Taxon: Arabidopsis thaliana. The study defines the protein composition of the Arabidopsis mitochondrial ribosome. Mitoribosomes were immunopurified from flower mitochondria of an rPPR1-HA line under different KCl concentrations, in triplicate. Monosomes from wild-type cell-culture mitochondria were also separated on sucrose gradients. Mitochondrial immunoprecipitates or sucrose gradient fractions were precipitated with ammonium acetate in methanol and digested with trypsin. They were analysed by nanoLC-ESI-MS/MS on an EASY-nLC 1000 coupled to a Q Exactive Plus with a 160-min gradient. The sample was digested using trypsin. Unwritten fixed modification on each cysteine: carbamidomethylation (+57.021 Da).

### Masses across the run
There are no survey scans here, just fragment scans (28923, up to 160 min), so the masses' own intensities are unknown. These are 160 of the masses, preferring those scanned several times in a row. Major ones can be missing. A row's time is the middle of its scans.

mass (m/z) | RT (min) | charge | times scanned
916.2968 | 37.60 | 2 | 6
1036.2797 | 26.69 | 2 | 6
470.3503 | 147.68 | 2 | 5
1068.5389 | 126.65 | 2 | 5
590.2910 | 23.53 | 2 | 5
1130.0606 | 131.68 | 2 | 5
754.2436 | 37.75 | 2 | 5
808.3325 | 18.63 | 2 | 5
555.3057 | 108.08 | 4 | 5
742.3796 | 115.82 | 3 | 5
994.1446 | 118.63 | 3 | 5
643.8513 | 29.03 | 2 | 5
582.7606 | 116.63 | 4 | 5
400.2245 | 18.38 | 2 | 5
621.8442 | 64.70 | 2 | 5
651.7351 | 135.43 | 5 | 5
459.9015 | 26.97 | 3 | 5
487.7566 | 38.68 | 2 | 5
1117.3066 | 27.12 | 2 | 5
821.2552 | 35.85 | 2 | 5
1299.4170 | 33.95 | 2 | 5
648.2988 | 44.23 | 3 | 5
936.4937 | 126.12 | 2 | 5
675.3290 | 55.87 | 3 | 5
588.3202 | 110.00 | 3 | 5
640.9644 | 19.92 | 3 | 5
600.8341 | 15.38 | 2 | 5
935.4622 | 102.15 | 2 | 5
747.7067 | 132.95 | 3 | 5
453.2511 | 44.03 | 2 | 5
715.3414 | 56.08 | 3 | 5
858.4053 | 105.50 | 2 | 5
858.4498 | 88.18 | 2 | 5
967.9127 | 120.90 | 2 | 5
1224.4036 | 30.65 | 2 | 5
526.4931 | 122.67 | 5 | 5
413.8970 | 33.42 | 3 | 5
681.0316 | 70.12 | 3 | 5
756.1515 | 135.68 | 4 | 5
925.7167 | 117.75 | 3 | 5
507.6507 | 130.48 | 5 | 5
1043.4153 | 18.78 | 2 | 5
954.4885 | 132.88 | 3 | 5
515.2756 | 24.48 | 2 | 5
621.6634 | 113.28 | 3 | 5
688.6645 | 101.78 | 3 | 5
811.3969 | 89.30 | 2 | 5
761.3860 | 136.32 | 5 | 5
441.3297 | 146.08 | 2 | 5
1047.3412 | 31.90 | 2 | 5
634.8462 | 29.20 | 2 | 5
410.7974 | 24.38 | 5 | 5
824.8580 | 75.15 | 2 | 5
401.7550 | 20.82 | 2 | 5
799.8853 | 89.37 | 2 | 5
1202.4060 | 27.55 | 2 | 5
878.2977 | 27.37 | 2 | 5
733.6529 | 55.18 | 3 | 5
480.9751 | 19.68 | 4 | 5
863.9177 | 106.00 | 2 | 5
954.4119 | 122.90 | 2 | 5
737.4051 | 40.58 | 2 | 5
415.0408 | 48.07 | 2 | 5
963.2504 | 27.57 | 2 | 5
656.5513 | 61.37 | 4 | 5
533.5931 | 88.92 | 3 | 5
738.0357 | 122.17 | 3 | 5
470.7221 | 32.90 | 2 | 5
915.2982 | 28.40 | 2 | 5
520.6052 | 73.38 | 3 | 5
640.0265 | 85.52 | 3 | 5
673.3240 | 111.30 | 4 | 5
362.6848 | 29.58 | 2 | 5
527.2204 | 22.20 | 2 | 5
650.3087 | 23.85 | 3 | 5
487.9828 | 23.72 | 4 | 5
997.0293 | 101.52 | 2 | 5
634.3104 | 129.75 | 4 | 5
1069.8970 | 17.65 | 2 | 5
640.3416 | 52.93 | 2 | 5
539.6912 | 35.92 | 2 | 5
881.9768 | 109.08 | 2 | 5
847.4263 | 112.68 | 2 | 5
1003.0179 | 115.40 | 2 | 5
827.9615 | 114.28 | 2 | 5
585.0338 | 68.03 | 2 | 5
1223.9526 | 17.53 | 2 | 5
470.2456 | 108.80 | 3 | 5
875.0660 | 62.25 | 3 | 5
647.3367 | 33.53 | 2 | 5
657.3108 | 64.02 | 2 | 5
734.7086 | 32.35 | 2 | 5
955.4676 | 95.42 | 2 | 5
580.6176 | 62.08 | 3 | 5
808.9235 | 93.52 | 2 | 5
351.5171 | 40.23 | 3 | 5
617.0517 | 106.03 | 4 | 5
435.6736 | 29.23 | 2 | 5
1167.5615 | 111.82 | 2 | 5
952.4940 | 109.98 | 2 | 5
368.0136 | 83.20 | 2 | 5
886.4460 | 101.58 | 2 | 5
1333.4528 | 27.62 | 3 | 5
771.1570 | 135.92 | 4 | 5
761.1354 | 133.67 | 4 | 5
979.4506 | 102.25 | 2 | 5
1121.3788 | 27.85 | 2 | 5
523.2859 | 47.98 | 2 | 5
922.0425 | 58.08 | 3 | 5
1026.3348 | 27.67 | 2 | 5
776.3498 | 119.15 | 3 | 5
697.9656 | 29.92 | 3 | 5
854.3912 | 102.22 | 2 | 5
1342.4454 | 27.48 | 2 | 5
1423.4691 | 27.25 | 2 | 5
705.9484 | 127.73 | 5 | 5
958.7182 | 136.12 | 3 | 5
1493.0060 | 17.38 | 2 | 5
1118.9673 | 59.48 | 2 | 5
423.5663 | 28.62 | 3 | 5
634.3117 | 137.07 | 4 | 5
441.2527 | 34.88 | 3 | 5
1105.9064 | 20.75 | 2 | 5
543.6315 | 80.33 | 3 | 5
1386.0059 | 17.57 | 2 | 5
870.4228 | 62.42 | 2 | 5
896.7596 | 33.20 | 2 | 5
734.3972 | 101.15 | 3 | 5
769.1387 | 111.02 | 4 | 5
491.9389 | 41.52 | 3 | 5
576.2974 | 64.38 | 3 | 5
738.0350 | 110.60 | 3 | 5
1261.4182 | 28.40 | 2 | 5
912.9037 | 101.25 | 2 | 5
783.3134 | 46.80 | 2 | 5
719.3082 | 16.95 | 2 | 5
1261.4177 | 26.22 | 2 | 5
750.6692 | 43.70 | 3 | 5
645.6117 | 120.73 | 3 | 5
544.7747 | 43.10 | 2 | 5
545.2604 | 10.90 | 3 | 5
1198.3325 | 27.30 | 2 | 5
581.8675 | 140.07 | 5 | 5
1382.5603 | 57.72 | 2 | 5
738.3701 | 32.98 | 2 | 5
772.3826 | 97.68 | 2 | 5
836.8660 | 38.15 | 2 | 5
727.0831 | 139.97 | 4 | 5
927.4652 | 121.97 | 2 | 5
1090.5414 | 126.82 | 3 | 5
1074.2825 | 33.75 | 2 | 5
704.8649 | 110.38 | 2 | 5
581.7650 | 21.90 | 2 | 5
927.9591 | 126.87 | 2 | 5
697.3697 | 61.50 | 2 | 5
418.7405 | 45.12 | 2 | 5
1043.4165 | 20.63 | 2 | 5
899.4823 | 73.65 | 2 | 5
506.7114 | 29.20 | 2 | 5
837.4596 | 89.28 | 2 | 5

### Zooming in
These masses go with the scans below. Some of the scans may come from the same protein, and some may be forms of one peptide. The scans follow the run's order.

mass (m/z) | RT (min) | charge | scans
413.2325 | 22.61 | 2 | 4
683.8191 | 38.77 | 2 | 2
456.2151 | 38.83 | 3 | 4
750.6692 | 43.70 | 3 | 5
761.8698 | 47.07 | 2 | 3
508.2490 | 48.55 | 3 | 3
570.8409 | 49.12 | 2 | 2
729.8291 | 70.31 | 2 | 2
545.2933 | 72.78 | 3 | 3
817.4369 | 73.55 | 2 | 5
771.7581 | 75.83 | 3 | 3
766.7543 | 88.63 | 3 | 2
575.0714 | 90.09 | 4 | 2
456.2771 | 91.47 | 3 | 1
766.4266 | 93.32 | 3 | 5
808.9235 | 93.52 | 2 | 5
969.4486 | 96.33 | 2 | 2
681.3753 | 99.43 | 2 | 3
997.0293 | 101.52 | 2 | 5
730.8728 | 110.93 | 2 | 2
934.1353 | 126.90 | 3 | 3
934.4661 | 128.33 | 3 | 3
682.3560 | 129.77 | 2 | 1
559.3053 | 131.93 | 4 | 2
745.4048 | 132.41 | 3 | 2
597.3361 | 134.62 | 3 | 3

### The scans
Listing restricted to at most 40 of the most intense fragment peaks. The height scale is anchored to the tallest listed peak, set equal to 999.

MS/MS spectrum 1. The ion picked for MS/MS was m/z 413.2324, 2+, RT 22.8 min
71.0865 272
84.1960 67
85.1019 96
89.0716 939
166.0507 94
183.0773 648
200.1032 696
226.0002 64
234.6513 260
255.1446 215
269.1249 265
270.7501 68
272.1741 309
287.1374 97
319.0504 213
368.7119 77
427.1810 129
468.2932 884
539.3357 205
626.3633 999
Matched peaks:
mz,ion
272.1741,y2
468.2932,y4
234.6513,y4²⁺
539.3357,y5
626.3633,y6
200.1032,b2
287.1374,b3
255.1446,y2-NH3
368.7119,y7-H2O²⁺
183.0773,b2-NH3
269.1249,b3-H2O
Ranked matches:
#1 AQSAPVPR, 0.99

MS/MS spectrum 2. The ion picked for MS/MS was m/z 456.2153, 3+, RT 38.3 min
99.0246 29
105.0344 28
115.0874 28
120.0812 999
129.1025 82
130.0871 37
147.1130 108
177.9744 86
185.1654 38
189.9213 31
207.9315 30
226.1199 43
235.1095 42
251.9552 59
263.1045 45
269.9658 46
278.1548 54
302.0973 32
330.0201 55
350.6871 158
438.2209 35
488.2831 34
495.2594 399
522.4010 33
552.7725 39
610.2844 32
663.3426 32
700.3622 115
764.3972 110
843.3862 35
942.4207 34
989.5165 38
Matched peaks:
mz,ion
147.1130,y1
278.1548,y2
663.3426,y5
764.3972,y6
989.5165,y8
495.2594,y8²⁺
552.7725,y9²⁺
610.2844,y10²⁺
263.1045,b2
129.1025,y1-H2O
130.0871,y1-NH3
438.2209,y7-NH3²⁺
942.4207,b8-H2O
235.1095,a2
226.1199,PQ internal
120.0812,F immonium
Ranked matches:
#1 FDDPQTQKEMK, 0.99

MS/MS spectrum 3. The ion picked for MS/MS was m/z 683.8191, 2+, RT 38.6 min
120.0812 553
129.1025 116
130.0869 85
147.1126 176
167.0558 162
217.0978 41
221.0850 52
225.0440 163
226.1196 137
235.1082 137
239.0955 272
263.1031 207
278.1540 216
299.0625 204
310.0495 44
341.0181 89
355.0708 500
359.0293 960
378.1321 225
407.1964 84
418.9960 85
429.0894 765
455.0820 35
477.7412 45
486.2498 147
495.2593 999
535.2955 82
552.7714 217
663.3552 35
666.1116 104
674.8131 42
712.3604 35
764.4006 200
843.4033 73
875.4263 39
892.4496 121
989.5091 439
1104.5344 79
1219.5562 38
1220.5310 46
Same neutral mass as scan 2, at another charge and at about the same time. Shared peaks include that scan's b2, y1, y2, y5, y6, y8, y8²⁺ and y9²⁺.
Matched peaks:
mz,ion
147.1126,y1
278.1540,y2
407.1964,y3
535.2955,y4
663.3552,y5
764.4006,y6
892.4496,y7
989.5091,y8
495.2593,y8²⁺
1104.5344,y9
552.7714,y9²⁺
1219.5562,y10
263.1031,b2
378.1321,b3
1220.5310,b10
129.1025,y1-H2O
130.0869,y1-NH3
875.4263,y7-NH3
486.2498,y8-H2O²⁺
235.1082,a2
674.8131,parent-H2O²⁺
226.1196,PQ internal
712.3604,PQTQKE internal
120.0812,F immonium
Ranked matches:
#1 FDDPQTQKEMK, 0.99

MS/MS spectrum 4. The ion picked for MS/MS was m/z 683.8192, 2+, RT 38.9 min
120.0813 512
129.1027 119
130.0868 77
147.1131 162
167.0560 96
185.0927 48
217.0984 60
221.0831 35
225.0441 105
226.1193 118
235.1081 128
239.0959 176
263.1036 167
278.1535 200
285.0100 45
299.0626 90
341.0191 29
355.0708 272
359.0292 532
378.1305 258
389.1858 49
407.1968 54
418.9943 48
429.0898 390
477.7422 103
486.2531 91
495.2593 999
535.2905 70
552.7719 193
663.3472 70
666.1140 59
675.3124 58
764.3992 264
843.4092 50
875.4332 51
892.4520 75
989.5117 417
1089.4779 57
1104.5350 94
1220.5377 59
Same precursor as scan 3 and at about the same time. Recurring here: scan 3's y4, y5, y6, y7, y8, y8²⁺, y9 and y9²⁺.
Matched peaks:
mz,ion
147.1131,y1
278.1535,y2
407.1968,y3
535.2905,y4
663.3472,y5
764.3992,y6
892.4520,y7
989.5117,y8
495.2593,y8²⁺
1104.5350,y9
552.7719,y9²⁺
263.1036,b2
378.1305,b3
1089.4779,b9
1220.5377,b10
129.1027,y1-H2O
130.0868,y1-NH3
389.1858,y3-H2O
875.4332,y7-NH3
486.2531,y8-H2O²⁺
235.1081,a2
675.3124,parent-NH3²⁺
226.1193,PQ internal
120.0813,F immonium
Ranked matches:
#1 FDDPQTQKEMK, 0.99

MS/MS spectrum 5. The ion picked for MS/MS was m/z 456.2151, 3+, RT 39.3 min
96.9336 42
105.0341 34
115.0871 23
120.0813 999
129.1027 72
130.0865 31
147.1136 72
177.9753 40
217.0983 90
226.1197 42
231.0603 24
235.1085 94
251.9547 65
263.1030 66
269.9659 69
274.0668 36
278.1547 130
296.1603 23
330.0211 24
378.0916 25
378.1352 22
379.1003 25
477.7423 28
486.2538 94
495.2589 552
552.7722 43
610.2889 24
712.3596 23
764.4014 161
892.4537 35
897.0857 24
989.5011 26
The same neutral mass as scan 3, in a different charge state. Recurring here: that scan's b3, y1, y2, y6, y7, y8, y8²⁺ and y9²⁺.
Matched peaks:
mz,ion
147.1136,y1
278.1547,y2
764.4014,y6
892.4537,y7
989.5011,y8
495.2589,y8²⁺
552.7722,y9²⁺
610.2889,y10²⁺
263.1030,b2
378.1352,b3
129.1027,y1-H2O
130.0865,y1-NH3
486.2538,y8-H2O²⁺
235.1085,a2
226.1197,PQ internal
231.0603,DD internal
120.0813,F immonium
Ranked matches:
#1 FDDPQTQKEMK, 0.99

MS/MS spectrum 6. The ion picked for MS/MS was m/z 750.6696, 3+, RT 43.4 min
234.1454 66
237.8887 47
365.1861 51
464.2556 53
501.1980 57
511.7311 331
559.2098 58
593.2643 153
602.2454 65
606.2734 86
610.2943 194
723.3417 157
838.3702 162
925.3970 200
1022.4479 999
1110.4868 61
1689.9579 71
Matched peaks:
mz,ion
234.1454,y2
365.1861,y3
464.2556,y4
723.3417,y7
838.3702,y8
925.3970,y9
1022.4479,y10
511.7311,y10²⁺
610.2943,b6-NH3
1110.4868,b11-NH3
606.2734,b12-NH3²⁺
501.1980,PSSDN internal
602.2454,PSSDNT internal
Ranked matches:
#1 QKNAANPSSDNTPSDSGDVMSK, 0.90

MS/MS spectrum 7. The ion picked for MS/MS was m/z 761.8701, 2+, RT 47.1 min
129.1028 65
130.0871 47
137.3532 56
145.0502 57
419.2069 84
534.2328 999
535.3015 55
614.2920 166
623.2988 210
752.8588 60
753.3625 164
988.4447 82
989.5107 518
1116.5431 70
Against scan 4, the neutral mass is about 156.10 Da heavier. Recurring here: that scan's y4 and y8. Shifted by that mass: that scan's b2 to 419.2069 (b3 here), b3 to 534.2328 (b4 here).
Matched peaks:
mz,ion
535.3015,y4
989.5107,y8
419.2069,b3
534.2328,b4
988.4447,b8
1116.5431,b9
623.2988,b10²⁺
129.1028,y1-H2O
130.0871,y1-NH3
614.2920,b10-H2O²⁺
752.8588,parent-H2O²⁺
753.3625,parent-NH3²⁺
Ranked matches:
#1 RFDDPQTQKEMK, 0.90

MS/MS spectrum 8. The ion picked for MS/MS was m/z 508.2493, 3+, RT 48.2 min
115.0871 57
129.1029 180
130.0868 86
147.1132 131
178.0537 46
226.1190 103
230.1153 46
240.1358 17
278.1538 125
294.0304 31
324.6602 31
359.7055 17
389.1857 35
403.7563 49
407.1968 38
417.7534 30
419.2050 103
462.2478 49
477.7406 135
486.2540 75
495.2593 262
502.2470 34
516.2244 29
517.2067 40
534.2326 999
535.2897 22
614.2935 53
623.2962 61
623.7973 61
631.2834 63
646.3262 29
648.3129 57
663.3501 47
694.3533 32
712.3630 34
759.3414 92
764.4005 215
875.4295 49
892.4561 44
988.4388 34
Same neutral mass as scan 7, at another charge. The peaks in common include that scan's b3, b4, b10²⁺ and y4.
Matched peaks:
mz,ion
147.1132,y1
278.1538,y2
407.1968,y3
535.2897,y4
663.3501,y5
764.4005,y6
892.4561,y7
495.2593,y8²⁺
419.2050,b3
534.2326,b4
631.2834,b5
759.3414,b6
623.2962,b10²⁺
129.1029,y1-H2O
130.0868,y1-NH3
389.1857,y3-H2O
646.3262,y5-NH3
875.4295,y7-NH3
486.2540,y8-H2O²⁺
516.2244,b4-H2O
517.2067,b4-NH3
614.2935,b10-H2O²⁺
502.2470,parent-H2O³⁺
226.1190,PQ internal
230.1153,QT internal
712.3630,PQTQKE internal
623.7973,b10²⁺ iso1
Ranked matches:
#1 RFDDPQTQKEMK, 0.99

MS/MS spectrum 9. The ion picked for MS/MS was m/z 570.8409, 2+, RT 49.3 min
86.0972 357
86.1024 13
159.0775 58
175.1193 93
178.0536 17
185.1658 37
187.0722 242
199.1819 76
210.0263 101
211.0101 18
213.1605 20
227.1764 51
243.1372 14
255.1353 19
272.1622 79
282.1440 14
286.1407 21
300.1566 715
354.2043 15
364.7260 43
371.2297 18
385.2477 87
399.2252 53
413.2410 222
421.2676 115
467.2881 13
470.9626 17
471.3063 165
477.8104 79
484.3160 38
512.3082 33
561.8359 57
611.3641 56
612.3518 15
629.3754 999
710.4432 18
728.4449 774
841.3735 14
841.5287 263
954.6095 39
Matched peaks:
mz,ion
175.1193,y1
471.3063,y4
629.3754,y6
728.4449,y7
364.7260,y7²⁺
841.5287,y8
421.2676,y8²⁺
954.6095,y9
477.8104,y9²⁺
187.0722,b2
300.1566,b3
413.2410,b4
512.3082,b5
611.3641,y6-H2O
612.3518,y6-NH3
282.1440,b3-H2O
159.0775,a2
272.1622,a3
385.2477,a4
484.3160,a5
561.8359,parent-H2O²⁺
185.1658,LV-CO internal
199.1819,LL-CO internal
213.1605,LV internal
227.1764,LL internal
243.1372,EL internal
371.2297,LVGT internal
86.0972,L/I immonium
Ranked matches:
#1 GELLVGTPAKR, 0.99

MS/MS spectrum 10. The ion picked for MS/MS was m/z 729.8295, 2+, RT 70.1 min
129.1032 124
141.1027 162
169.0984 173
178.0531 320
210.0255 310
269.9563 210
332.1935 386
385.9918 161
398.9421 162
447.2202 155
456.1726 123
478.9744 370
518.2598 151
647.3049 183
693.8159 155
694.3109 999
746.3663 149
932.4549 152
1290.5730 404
Matched peaks:
mz,ion
332.1935,y3
447.2202,y4
518.2598,y5
647.3049,y6
746.3663,y7
932.4549,y8
1290.5730,y12
694.3109,y13²⁺
169.0984,b2
456.1726,b5
129.1032,y1-H2O
141.1027,a2
Ranked matches:
#1 APN(+0.98)GDAWVEAN(+0.98)GQK, 0.95

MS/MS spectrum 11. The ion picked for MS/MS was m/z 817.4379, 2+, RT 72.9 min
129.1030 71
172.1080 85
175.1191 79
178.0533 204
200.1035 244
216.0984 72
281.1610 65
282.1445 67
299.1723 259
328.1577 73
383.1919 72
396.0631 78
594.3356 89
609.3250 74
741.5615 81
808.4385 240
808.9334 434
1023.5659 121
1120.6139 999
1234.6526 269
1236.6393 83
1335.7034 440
Matched peaks:
mz,ion
175.1191,y1
594.3356,y5
1023.5659,y9
1120.6139,y10
1234.6526,y11
1335.7034,y12
200.1035,b2
299.1723,b3
281.1610,b3-H2O
282.1445,b3-NH3
383.1919,b4-NH3
172.1080,a2
808.4385,parent-H2O²⁺
216.0984,TN internal
808.9334,parent-H2O²⁺ iso1
Ranked matches:
#1 QAVTNPTNTIFGSKR, 0.99

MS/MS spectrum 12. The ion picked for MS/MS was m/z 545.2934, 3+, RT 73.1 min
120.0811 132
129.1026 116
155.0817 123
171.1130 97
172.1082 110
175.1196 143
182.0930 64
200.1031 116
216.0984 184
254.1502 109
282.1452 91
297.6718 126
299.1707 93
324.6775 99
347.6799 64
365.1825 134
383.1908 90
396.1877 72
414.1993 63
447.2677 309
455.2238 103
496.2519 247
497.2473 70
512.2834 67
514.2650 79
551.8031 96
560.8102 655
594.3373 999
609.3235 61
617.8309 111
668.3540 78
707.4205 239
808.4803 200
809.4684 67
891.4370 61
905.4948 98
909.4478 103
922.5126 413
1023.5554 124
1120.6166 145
Same neutral mass as scan 11, at another charge and at about the same time. Shared peaks include scan 11's b2, b3, y1, y5, y9 and y10.
Matched peaks:
mz,ion
175.1196,y1
447.2677,y4
594.3373,y5
297.6718,y5²⁺
707.4205,y6
922.5126,y8
1023.5554,y9
512.2834,y9²⁺
1120.6166,y10
560.8102,y10²⁺
617.8309,y11²⁺
668.3540,y12²⁺
200.1031,b2
299.1707,b3
514.2650,b5
551.8031,y10-H2O²⁺
609.3235,y11-NH3²⁺
182.0930,b2-H2O
282.1452,b3-NH3
383.1908,b4-NH3
496.2519,b5-H2O
909.4478,b9-H2O
172.1082,a2
171.1130,AV internal
216.0984,TN internal
414.1993,TNPT internal
120.0811,F immonium
Ranked matches:
#1 QAVTNPTNTIFGSKR, 0.99

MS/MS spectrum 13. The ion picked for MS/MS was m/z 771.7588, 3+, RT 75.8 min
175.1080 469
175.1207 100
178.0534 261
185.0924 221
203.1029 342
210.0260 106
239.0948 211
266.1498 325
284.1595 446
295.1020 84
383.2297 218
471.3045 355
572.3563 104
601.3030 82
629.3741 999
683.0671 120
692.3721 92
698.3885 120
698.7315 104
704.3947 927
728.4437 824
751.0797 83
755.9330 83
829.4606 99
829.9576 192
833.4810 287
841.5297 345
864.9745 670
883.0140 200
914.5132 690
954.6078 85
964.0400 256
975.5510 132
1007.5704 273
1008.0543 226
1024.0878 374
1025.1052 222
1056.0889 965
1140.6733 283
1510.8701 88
Compared with scan 9, the neutral mass is about 1172.59 Da heavier. The peaks in common include scan 9's y1, y4, y6, y7, y8 and y9. Shifted by that mass, divided by the ion's charge: that scan's y8²⁺ to 1007.5704 (y19²⁺ here).
Matched peaks:
mz,ion
175.1207,y1
471.3045,y4
572.3563,y5
629.3741,y6
728.4437,y7
841.5297,y8
954.6078,y9
1140.6733,y11
1510.8701,y14
755.9330,y14²⁺
829.4606,y15²⁺
864.9745,y16²⁺
914.5132,y17²⁺
964.0400,y18²⁺
1007.5704,y19²⁺
1056.0889,y20²⁺
704.3947,y20³⁺
203.1029,b2
1024.0878,y20-CH4SO²⁺
185.0924,b2-H2O
175.1080,a2
266.1498,PSV-H2O internal
284.1595,PSV internal
383.2297,PSVV internal
601.3030,PSVVAM(+15.99) internal
829.9576,y15²⁺ iso1
Ranked matches:
#1 TTPSVVAM(+15.99)NQKGELLVGTPAKR, 0.99

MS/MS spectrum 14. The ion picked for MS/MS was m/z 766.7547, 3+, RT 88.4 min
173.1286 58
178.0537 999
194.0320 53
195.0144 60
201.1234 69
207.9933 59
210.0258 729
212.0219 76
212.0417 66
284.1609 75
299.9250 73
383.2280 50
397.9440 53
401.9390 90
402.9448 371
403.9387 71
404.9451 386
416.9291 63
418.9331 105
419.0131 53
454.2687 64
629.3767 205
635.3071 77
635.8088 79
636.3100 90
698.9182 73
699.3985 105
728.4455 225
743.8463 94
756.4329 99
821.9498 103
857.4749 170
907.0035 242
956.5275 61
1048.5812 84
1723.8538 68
Against scan 13, the neutral mass is about 15.01 Da lighter. The peaks in common include that scan's y6 and y7. Shifted by that mass, divided by the ion's charge: scan 13's y15²⁺ to 821.9498, y16²⁺ to 857.4749, y17²⁺ to 907.0035, y18²⁺ to 956.5275, y20²⁺ to 1048.5812.
Matched peaks:
mz,ion
629.3767,y6
728.4455,y7
698.9182,y13²⁺
756.4329,y14²⁺
821.9498,y15²⁺
857.4749,y16²⁺
907.0035,y17²⁺
956.5275,y18²⁺
1048.5812,y20²⁺
284.1609,PSV internal
383.2280,PSVV internal
454.2687,PSVVA internal
Ranked matches:
#1 TTPSVVAMN(+0.98)QKGELLVGTPAKR, 0.85

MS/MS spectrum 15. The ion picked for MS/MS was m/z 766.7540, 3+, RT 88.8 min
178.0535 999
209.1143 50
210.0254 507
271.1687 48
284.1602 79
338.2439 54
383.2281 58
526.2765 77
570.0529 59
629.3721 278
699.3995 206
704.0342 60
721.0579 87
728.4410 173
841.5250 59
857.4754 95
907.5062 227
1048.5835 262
Matched peaks:
mz,ion
629.3721,y6
728.4410,y7
841.5250,y8
857.4754,y16²⁺
1048.5835,y20²⁺
284.1602,PSV internal
383.2281,PSVV internal
Ranked matches:
#1 TTPSVVAMN(+0.98)QKGELLVGTPAKR, 0.45
#2 TTPSVVAMNQ(+0.98)KGELLVGTPAKR, 0.15

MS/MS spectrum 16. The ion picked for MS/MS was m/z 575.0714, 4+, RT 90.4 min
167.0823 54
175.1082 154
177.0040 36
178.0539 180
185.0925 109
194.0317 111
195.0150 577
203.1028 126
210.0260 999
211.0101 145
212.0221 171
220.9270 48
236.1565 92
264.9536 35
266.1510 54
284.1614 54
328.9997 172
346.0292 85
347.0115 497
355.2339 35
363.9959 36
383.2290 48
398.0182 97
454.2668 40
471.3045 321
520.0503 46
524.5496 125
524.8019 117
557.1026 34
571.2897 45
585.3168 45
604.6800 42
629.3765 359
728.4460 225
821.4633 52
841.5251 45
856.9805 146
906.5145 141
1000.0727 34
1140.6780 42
Relative to scan 14, the neutral mass is about 0.99 Da lighter. Recurring here: scan 14's y6 and y7. Shifted by that mass, divided by the ion's charge: that scan's y15²⁺ to 821.4633, y16²⁺ to 856.9805, y17²⁺ to 906.5145.
Matched peaks:
mz,ion
471.3045,y4
236.1565,y4²⁺
629.3765,y6
728.4460,y7
841.5251,y8
1140.6780,y11
821.4633,y15²⁺
856.9805,y16²⁺
906.5145,y17²⁺
604.6800,y17³⁺
524.5496,y20⁴⁺
203.1028,b2
185.0925,b2-H2O
175.1082,a2
266.1510,PSV-H2O internal
284.1614,PSV internal
383.2290,PSVV internal
454.2668,PSVVA internal
524.8019,y20⁴⁺ iso1
Ranked matches:
#1 TTPSVVAMNQKGELLVGTPAKR, 0.90

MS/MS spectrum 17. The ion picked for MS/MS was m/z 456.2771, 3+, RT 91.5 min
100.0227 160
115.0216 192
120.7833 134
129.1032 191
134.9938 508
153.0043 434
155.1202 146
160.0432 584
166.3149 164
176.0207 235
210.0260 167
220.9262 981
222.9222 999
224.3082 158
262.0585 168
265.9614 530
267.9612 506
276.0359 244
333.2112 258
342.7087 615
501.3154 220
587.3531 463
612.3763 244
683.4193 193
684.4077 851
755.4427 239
Matched peaks:
mz,ion
587.3531,y5
684.4077,y6
342.7087,y6²⁺
755.4427,y7
612.3763,b5
683.4193,b6
333.2112,b6-H2O²⁺
Ranked matches:
#1 RVEVKAPGILER, 0.90

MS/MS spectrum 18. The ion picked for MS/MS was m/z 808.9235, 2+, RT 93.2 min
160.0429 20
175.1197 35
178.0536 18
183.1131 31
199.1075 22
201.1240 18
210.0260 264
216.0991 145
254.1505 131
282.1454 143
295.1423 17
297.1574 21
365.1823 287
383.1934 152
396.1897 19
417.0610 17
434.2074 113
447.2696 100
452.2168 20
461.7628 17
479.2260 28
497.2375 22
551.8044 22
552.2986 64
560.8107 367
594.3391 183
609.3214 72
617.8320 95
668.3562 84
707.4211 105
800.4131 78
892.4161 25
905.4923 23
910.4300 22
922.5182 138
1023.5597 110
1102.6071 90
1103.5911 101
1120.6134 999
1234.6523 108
Compared with scan 12, the neutral mass is about 17.03 Da lighter. Recurring here: scan 12's y5, y6, y8, y9, y10, y10²⁺, y11²⁺ and y12²⁺. Moved by the same mass: that scan's b3 to 282.1454, b5 to 497.2375.
Matched peaks:
mz,ion
175.1197,y1
447.2696,y4
594.3391,y5
707.4211,y6
922.5182,y8
461.7628,y8²⁺
1023.5597,y9
1120.6134,y10
560.8107,y10²⁺
1234.6523,y11
617.8320,y11²⁺
668.3562,y12²⁺
282.1454,b3
383.1934,b4
497.2375,b5
910.4300,b9
905.4923,y8-NH3
1102.6071,y10-H2O
1103.5911,y10-NH3
551.8044,y10-H2O²⁺
552.2986,y10-NH3²⁺
609.3214,y11-NH3²⁺
365.1823,b4-H2O
479.2260,b5-H2O
892.4161,b9-H2O
254.1505,a3
800.4131,parent-NH3²⁺
183.1131,VT-H2O internal
199.1075,PT internal
201.1240,VT internal
216.0991,TN internal
Ranked matches:
#1 (-17.03)-QAVTNPTNTIFGSKR, 0.99

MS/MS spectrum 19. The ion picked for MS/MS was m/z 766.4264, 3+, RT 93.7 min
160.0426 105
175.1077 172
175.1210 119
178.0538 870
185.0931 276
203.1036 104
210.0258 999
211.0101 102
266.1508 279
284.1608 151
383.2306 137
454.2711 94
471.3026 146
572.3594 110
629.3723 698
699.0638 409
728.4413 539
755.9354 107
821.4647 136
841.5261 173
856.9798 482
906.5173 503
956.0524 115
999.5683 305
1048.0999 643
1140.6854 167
The same neutral mass as scan 16, at another charge, but 3 min later. The peaks in common include that scan's y4, y6, y7, y8, y11, y15²⁺, y16²⁺ and y17²⁺.
Matched peaks:
mz,ion
175.1210,y1
471.3026,y4
572.3594,y5
629.3723,y6
728.4413,y7
841.5261,y8
1140.6854,y11
755.9354,y14²⁺
821.4647,y15²⁺
856.9798,y16²⁺
906.5173,y17²⁺
956.0524,y18²⁺
999.5683,y19²⁺
1048.0999,y20²⁺
699.0638,y20³⁺
203.1036,b2
454.2711,y4-NH3
185.0931,b2-H2O
175.1077,a2
266.1508,PSV-H2O internal
284.1608,PSV internal
383.2306,PSVV internal
Ranked matches:
#1 TTPSVVAMNQKGELLVGTPAKR, 0.99

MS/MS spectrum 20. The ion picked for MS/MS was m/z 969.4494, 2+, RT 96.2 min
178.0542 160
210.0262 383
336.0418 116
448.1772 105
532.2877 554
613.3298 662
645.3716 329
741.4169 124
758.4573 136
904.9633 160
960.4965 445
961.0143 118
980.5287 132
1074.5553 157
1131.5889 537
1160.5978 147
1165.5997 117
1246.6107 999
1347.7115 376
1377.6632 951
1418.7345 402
Matched peaks:
mz,ion
532.2877,y5
645.3716,y6
758.4573,y7
1074.5553,y11
1131.5889,y12
1246.6107,y13
1377.6632,y14
448.1772,b5
741.4169,y7-NH3
Ranked matches:
#1 SSDTGLMDGGGSDIIGAQTR, 0.90

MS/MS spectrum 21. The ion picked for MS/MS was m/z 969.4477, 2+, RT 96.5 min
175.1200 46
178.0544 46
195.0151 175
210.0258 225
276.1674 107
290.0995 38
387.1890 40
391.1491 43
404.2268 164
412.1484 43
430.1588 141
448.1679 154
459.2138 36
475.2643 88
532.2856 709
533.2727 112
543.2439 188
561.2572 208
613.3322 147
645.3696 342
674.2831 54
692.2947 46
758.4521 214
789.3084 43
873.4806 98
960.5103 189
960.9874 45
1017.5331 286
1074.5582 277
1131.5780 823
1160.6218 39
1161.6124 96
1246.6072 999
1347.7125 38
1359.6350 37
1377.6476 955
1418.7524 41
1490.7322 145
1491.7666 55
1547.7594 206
Same precursor as scan 20 and at about the same time. Shared peaks include that scan's b5, y5, y6, y7, y11, y12, y13 and y14.
Matched peaks:
mz,ion
175.1200,y1
276.1674,y2
404.2268,y3
475.2643,y4
532.2856,y5
645.3696,y6
758.4521,y7
873.4806,y8
960.5103,y9
1017.5331,y10
1074.5582,y11
1131.5780,y12
1246.6072,y13
1377.6476,y14
1490.7322,y15
1547.7594,y16
290.0995,b3
391.1491,b4
448.1679,b5
561.2572,b6
692.2947,b7
1359.6350,y14-H2O
430.1588,b5-H2O
543.2439,b6-H2O
674.2831,b7-H2O
789.3084,b8-H2O
387.1890,DTGL internal
Ranked matches:
#1 SSDTGLMDGGGSDIIGAQTR, 0.99

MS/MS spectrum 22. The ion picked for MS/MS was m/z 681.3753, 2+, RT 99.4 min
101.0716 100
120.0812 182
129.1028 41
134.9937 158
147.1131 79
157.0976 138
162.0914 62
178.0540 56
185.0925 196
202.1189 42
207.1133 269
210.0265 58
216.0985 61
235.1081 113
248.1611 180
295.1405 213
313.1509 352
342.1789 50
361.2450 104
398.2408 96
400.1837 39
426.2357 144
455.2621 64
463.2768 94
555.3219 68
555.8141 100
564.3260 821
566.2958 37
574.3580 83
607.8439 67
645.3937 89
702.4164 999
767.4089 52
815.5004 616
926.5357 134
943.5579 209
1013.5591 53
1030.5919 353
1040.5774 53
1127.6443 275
Matched peaks:
mz,ion
147.1131,y1
248.1611,y2
361.2450,y3
574.3580,y5
645.3937,y6
702.4164,y7
815.5004,y8
943.5579,y9
1030.5919,y10
1127.6443,y11
564.3260,y11²⁺
607.8439,y12²⁺
235.1081,b2
129.1028,y1-H2O
926.5357,y9-NH3
463.2768,y9-H2O²⁺
1013.5591,y10-NH3
555.3219,y11-H2O²⁺
555.8141,y11-NH3²⁺
207.1133,a2
157.0976,SP-CO internal
185.0925,SP internal
216.0985,SQ internal
295.1405,PSQ-H2O internal
313.1509,PSQ internal
342.1789,GANV internal
398.2408,ANVL internal
400.1837,SPSQ internal
426.2357,PSQI internal
101.0716,Q immonium
120.0812,F immonium
Ranked matches:
#1 FSPSQIGANVLTK, 0.99

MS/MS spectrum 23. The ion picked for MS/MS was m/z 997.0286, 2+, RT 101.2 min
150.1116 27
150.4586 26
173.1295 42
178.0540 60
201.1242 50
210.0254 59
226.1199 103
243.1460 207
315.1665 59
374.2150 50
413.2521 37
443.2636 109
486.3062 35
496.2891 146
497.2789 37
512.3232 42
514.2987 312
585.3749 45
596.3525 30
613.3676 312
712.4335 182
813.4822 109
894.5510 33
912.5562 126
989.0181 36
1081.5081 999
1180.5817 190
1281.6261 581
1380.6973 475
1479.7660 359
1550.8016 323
Matched peaks:
mz,ion
374.2150,y3
1081.5081,y9
1180.5817,y10
1281.6261,y11
1380.6973,y12
1479.7660,y13
1550.8016,y14
201.1242,b2
315.1665,b3
443.2636,b4
514.2987,b5
613.3676,b6
712.4335,b7
813.4822,b8
912.5562,b9
496.2891,b5-H2O
497.2789,b5-NH3
894.5510,b9-H2O
173.1295,a2
486.3062,a5
585.3749,a6
243.1460,NK internal
413.2521,NKAV internal
Ranked matches:
#1 SINKAVVTVPAYFNDAQR, 0.99

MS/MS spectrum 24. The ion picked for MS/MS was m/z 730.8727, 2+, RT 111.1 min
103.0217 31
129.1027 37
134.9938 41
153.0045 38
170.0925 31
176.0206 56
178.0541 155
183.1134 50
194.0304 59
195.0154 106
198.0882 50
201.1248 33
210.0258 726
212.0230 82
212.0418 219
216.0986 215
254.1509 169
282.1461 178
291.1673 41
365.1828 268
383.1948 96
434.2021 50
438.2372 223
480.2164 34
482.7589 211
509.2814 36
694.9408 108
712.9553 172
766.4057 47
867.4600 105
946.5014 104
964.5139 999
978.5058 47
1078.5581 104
Against scan 18, this peptide measures about 156.10 Da lighter. The peaks in common include scan 18's b3 and b4. Moved by the same mass: that scan's y4 to 291.1673 (y3 here), y5 to 438.2372 (y4 here), y8 to 766.4057 (y7 here), y9 to 867.4600 (y8 here), y10 to 964.5139 (y9 here).
Matched peaks:
mz,ion
291.1673,y3
438.2372,y4
766.4057,y7
867.4600,y8
964.5139,y9
482.7589,y9²⁺
1078.5581,y10
282.1461,b3
383.1948,b4
129.1027,y1-H2O
946.5014,y9-H2O
365.1828,b4-H2O
254.1509,a3
183.1134,VT-H2O internal
198.0882,TN-H2O internal
201.1248,VT internal
216.0986,TN internal
Ranked matches:
#1 (-17.03)-QAVTNPTNTIFGSK, 0.99

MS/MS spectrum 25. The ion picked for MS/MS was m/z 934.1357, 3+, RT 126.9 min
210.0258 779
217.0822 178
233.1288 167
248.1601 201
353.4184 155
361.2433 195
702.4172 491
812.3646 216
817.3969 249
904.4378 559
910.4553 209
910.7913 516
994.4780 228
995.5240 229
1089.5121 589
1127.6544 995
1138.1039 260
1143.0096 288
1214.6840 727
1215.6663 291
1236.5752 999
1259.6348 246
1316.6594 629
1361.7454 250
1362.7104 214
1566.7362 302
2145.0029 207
Compared with scan 22, this peptide measures about 1438.65 Da heavier. Recurring here: scan 22's y2, y3, y7 and y11.
Matched peaks:
mz,ion
248.1601,y2
361.2433,y3
702.4172,y7
1127.6544,y11
1214.6840,y12
1361.7454,y13
995.5240,y19²⁺
1138.1039,y21²⁺
1259.6348,y24²⁺
1316.6594,y25²⁺
910.4553,y26³⁺
910.7913,y26³⁺ iso1
Ranked matches:
#1 APNGDAWVEAN(+0.98)GQKFSPSQIGANVLTK, 0.75

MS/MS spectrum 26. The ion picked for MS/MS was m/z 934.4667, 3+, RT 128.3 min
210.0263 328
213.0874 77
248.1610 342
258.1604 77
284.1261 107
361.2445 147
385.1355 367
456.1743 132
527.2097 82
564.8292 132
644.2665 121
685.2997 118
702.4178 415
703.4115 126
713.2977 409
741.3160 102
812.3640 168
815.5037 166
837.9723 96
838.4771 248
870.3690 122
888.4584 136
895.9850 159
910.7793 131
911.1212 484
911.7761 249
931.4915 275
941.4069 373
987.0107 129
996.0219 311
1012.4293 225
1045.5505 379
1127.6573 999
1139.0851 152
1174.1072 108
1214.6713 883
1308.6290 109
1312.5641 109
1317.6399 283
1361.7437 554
Compared with scan 22, the neutral mass is about 1439.64 Da heavier. The peaks in common include scan 22's y2, y3, y7, y8 and y11.
Matched peaks:
mz,ion
248.1610,y2
361.2445,y3
702.4178,y7
815.5037,y8
1127.6573,y11
1214.6713,y12
1361.7437,y13
837.9723,y16²⁺
284.1261,b3
456.1743,b5
527.2097,b6
713.2977,b7
812.3640,b8
941.4069,b9
1012.4293,b10
1312.5641,b13
987.0107,y19-NH3²⁺
1308.6290,y25-NH3²⁺
685.2997,a7
213.0874,PN(+0.98) internal
385.1355,PN(+0.98)GD internal
Ranked matches:
#1 APN(+0.98)GDAWVEAN(+0.98)GQKFSPSQIGANVLTK, 0.75
#2 APN(+0.98)GDAWVEANGQKFSPSQIGANVLTK picked at isotope +1, 0.15

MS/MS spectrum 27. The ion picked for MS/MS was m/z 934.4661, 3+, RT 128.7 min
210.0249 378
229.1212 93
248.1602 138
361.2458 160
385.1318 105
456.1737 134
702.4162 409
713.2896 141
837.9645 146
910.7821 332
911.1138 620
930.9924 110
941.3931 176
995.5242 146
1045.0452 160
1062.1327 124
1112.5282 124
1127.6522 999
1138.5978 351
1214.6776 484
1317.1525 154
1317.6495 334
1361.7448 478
Relative to scan 22, the neutral mass is about 1439.64 Da heavier. Shared peaks include that scan's y2, y3, y7 and y11.
Matched peaks:
mz,ion
248.1602,y2
361.2458,y3
702.4162,y7
1127.6522,y11
1214.6776,y12
1361.7448,y13
837.9645,y16²⁺
930.9924,y18²⁺
995.5242,y19²⁺
1045.0452,y20²⁺
1317.1525,y25²⁺
910.7821,y26³⁺
456.1737,b5
713.2896,b7
941.3931,b9
229.1212,VE internal
911.1138,y26³⁺ iso1
1317.6495,y25²⁺ iso1
Ranked matches:
#1 APN(+0.98)GDAWVEAN(+0.98)GQKFSPSQIGANVLTK, 0.85

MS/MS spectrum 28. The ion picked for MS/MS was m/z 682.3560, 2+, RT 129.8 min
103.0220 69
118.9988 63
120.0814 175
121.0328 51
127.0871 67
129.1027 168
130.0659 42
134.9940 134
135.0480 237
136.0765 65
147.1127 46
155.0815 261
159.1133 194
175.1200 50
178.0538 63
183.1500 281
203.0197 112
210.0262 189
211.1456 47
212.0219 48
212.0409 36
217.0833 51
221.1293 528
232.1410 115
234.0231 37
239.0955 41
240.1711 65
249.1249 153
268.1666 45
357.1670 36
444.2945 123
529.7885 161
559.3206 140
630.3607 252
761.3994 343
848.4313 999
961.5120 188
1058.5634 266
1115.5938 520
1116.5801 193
Matched peaks:
mz,ion
175.1200,y1
232.1410,y2
444.2945,y4
559.3206,y5
630.3607,y6
761.3994,y7
848.4313,y8
961.5120,y9
1058.5634,y10
529.7885,y10²⁺
1115.5938,y11
249.1249,b2
221.1293,a2
127.0871,GP-CO internal
155.0815,GP internal
183.1500,PI-CO internal
211.1456,PI internal
268.1666,GPI internal
120.0814,F immonium
Ranked matches:
#1 TFGPISMADIVGR, 0.99

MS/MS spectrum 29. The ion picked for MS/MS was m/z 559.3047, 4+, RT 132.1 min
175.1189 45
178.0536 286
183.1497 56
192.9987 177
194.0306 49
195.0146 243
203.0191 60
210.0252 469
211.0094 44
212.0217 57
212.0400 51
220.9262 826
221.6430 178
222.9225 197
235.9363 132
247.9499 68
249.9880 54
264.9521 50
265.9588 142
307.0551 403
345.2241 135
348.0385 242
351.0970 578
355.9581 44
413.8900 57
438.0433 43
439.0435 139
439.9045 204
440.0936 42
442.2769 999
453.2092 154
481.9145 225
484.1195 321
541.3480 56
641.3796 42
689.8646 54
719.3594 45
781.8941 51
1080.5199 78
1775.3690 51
Matched peaks:
mz,ion
175.1189,y1
345.2241,y3
442.2769,y4
221.6430,y4²⁺
541.3480,y5
453.2092,b4
1080.5199,b10
689.8646,b13²⁺
781.8941,b15-H2O²⁺
Ranked matches:
#1 SVHEPMQTGLKAVDSLVPIGR, 0.90

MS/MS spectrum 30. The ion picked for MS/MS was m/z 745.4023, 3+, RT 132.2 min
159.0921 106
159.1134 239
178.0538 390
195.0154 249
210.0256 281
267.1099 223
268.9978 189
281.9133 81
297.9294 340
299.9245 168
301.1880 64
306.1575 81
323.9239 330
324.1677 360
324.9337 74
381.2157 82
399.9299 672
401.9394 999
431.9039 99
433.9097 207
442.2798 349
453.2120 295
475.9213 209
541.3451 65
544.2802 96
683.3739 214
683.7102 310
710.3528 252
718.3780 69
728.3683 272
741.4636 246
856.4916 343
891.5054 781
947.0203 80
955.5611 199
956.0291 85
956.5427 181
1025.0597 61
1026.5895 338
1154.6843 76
Same neutral mass as scan 29, in a different charge state and at about the same time. Shared peaks include scan 29's b4, y4 and y5.
Matched peaks:
mz,ion
442.2798,y4
541.3451,y5
741.4636,y7
856.4916,y8
955.5611,y9
1026.5895,y10
1154.6843,y11
891.5054,y17²⁺
956.0291,y18²⁺
683.3739,y19³⁺
324.1677,b3
453.2120,b4
947.0203,y18-H2O²⁺
306.1575,b3-H2O
159.1134,a2
683.7102,y19³⁺ iso1
Ranked matches:
#1 SVHEPMQTGLKAVDSLVPIGR, 0.90

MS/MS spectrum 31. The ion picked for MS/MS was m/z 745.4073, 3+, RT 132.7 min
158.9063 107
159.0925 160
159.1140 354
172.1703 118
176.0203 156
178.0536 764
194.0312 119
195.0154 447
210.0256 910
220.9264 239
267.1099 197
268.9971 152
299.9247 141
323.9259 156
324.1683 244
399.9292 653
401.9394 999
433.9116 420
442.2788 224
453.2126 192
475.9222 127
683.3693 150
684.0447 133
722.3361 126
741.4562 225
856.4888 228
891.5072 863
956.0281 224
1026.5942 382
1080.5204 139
Same neutral mass as scan 29, at another charge. Recurring here: that scan's b4, b10 and y4.
Matched peaks:
mz,ion
442.2788,y4
741.4562,y7
856.4888,y8
1026.5942,y10
891.5072,y17²⁺
956.0281,y18²⁺
683.3693,y19³⁺
324.1683,b3
453.2126,b4
1080.5204,b10
159.1140,a2
Ranked matches:
#1 SVHEPMQTGLKAVDSLVPIGR, 0.90

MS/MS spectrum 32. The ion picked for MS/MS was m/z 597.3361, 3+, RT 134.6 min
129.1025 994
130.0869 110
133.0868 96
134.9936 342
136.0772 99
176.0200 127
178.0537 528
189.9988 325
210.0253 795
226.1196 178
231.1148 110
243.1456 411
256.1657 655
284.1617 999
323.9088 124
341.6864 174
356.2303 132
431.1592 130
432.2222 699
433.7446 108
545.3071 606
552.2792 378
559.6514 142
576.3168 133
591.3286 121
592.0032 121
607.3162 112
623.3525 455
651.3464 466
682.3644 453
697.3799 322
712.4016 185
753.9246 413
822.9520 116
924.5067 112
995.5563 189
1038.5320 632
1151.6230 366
Matched peaks:
mz,ion
432.2222,y5
545.3071,y6
682.3644,y7
341.6864,y7²⁺
433.7446,y9²⁺
1038.5320,y11
1151.6230,y12
576.3168,y12²⁺
697.3799,y14²⁺
753.9246,y15²⁺
559.6514,y17³⁺
284.1617,b3
924.5067,b9
995.5563,b10
623.3525,b12²⁺
129.1025,y1-H2O
130.0869,y1-NH3
243.1456,y2-H2O
256.1657,a3
591.3286,parent-H2O³⁺
356.2303,INK internal
Ranked matches:
#1 (+42.01)-AGLINKIGDALHIGGGNK, 0.99

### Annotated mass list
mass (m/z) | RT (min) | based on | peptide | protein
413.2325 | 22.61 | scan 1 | AQSAPVPR | 2-oxoglutarate dehydrogenase, mitochondrial (F4IWV2)
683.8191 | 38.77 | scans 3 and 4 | FDDPQTQKEMK | HSP70-9 (or a close relative)
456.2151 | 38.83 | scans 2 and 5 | FDDPQTQKEMK | HSP70-9 (or a close relative)
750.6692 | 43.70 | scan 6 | QKNAANPSSDNTPSDSGDVMSK | GCD1
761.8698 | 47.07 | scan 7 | RFDDPQTQKEMK | HSP70-9
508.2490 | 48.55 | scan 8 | RFDDPQTQKEMK | HSP70-9
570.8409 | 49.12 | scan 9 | GELLVGTPAKR | HSP70-9 (or a close relative)
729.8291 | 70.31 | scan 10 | APN(+0.98)GDAWVEAN(+0.98)GQK | HSP70-9
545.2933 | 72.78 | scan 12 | QAVTNPTNTIFGSKR | HSP70-9
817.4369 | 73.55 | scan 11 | QAVTNPTNTIFGSKR | HSP70-9
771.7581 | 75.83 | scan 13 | TTPSVVAM(+15.99)NQKGELLVGTPAKR | HSP70-9
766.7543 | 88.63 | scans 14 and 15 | TTPSVVAMN(+0.98)QKGELLVGTPAKR | HSP70-9
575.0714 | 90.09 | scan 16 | TTPSVVAMNQKGELLVGTPAKR | HSP70-9
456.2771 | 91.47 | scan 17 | RVEVKAPGILER | ATPA
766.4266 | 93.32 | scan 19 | TTPSVVAMNQKGELLVGTPAKR | HSP70-9
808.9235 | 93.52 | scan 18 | (-17.03)-QAVTNPTNTIFGSKR | HSP70-9
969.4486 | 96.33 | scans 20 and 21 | SSDTGLMDGGGSDIIGAQTR | RPL3B
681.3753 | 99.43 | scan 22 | FSPSQIGANVLTK | HSP70-9
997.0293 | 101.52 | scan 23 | SINKAVVTVPAYFNDAQR | HSP70-9
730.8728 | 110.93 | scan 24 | (-17.03)-QAVTNPTNTIFGSK | HSP70-9
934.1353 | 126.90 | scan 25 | APNGDAWVEAN(+0.98)GQKFSPSQIGANVLTK (uncertain) | HSP70-9, if the peptide is right
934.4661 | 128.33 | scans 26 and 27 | APN(+0.98)GDAWVEAN(+0.98)GQKFSPSQIGANVLTK | HSP70-9
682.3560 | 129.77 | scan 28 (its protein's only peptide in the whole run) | TFGPISMADIVGR | hypothetical protein (A0A7G2DQU3) (rests on one peptide)
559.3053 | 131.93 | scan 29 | SVHEPMQTGLKAVDSLVPIGR | ATPA
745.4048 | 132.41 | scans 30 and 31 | SVHEPMQTGLKAVDSLVPIGR | ATPA
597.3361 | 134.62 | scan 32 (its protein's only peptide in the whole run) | (+42.01)-AGLINKIGDALHIGGGNK | HIRD11 (rests on one peptide)

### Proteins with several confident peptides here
- Scans 2, 3, 4, 5, 7, 8, 9, 10, 11, 12, 13, 14, 16, 18, 19, 22, 23, 24, 26 and 27: 10 peptides of Heat shock 70 kDa protein 9, mitochondrial (HSP70-9, Q8GUM2). These scans cover residues 85-121, 126-137, 146-172 and 184-201 of its 682 residues. 2 of the peptides could also come from a close relative. Scans 15 and 25 may belong here too.
- Scans 17, 29, 30 and 31: 2 peptides of ATP synthase subunit alpha, mitochondrial (ATPA, P92549). These scans cover residues 130-141 and 143-163 of its 507 residues.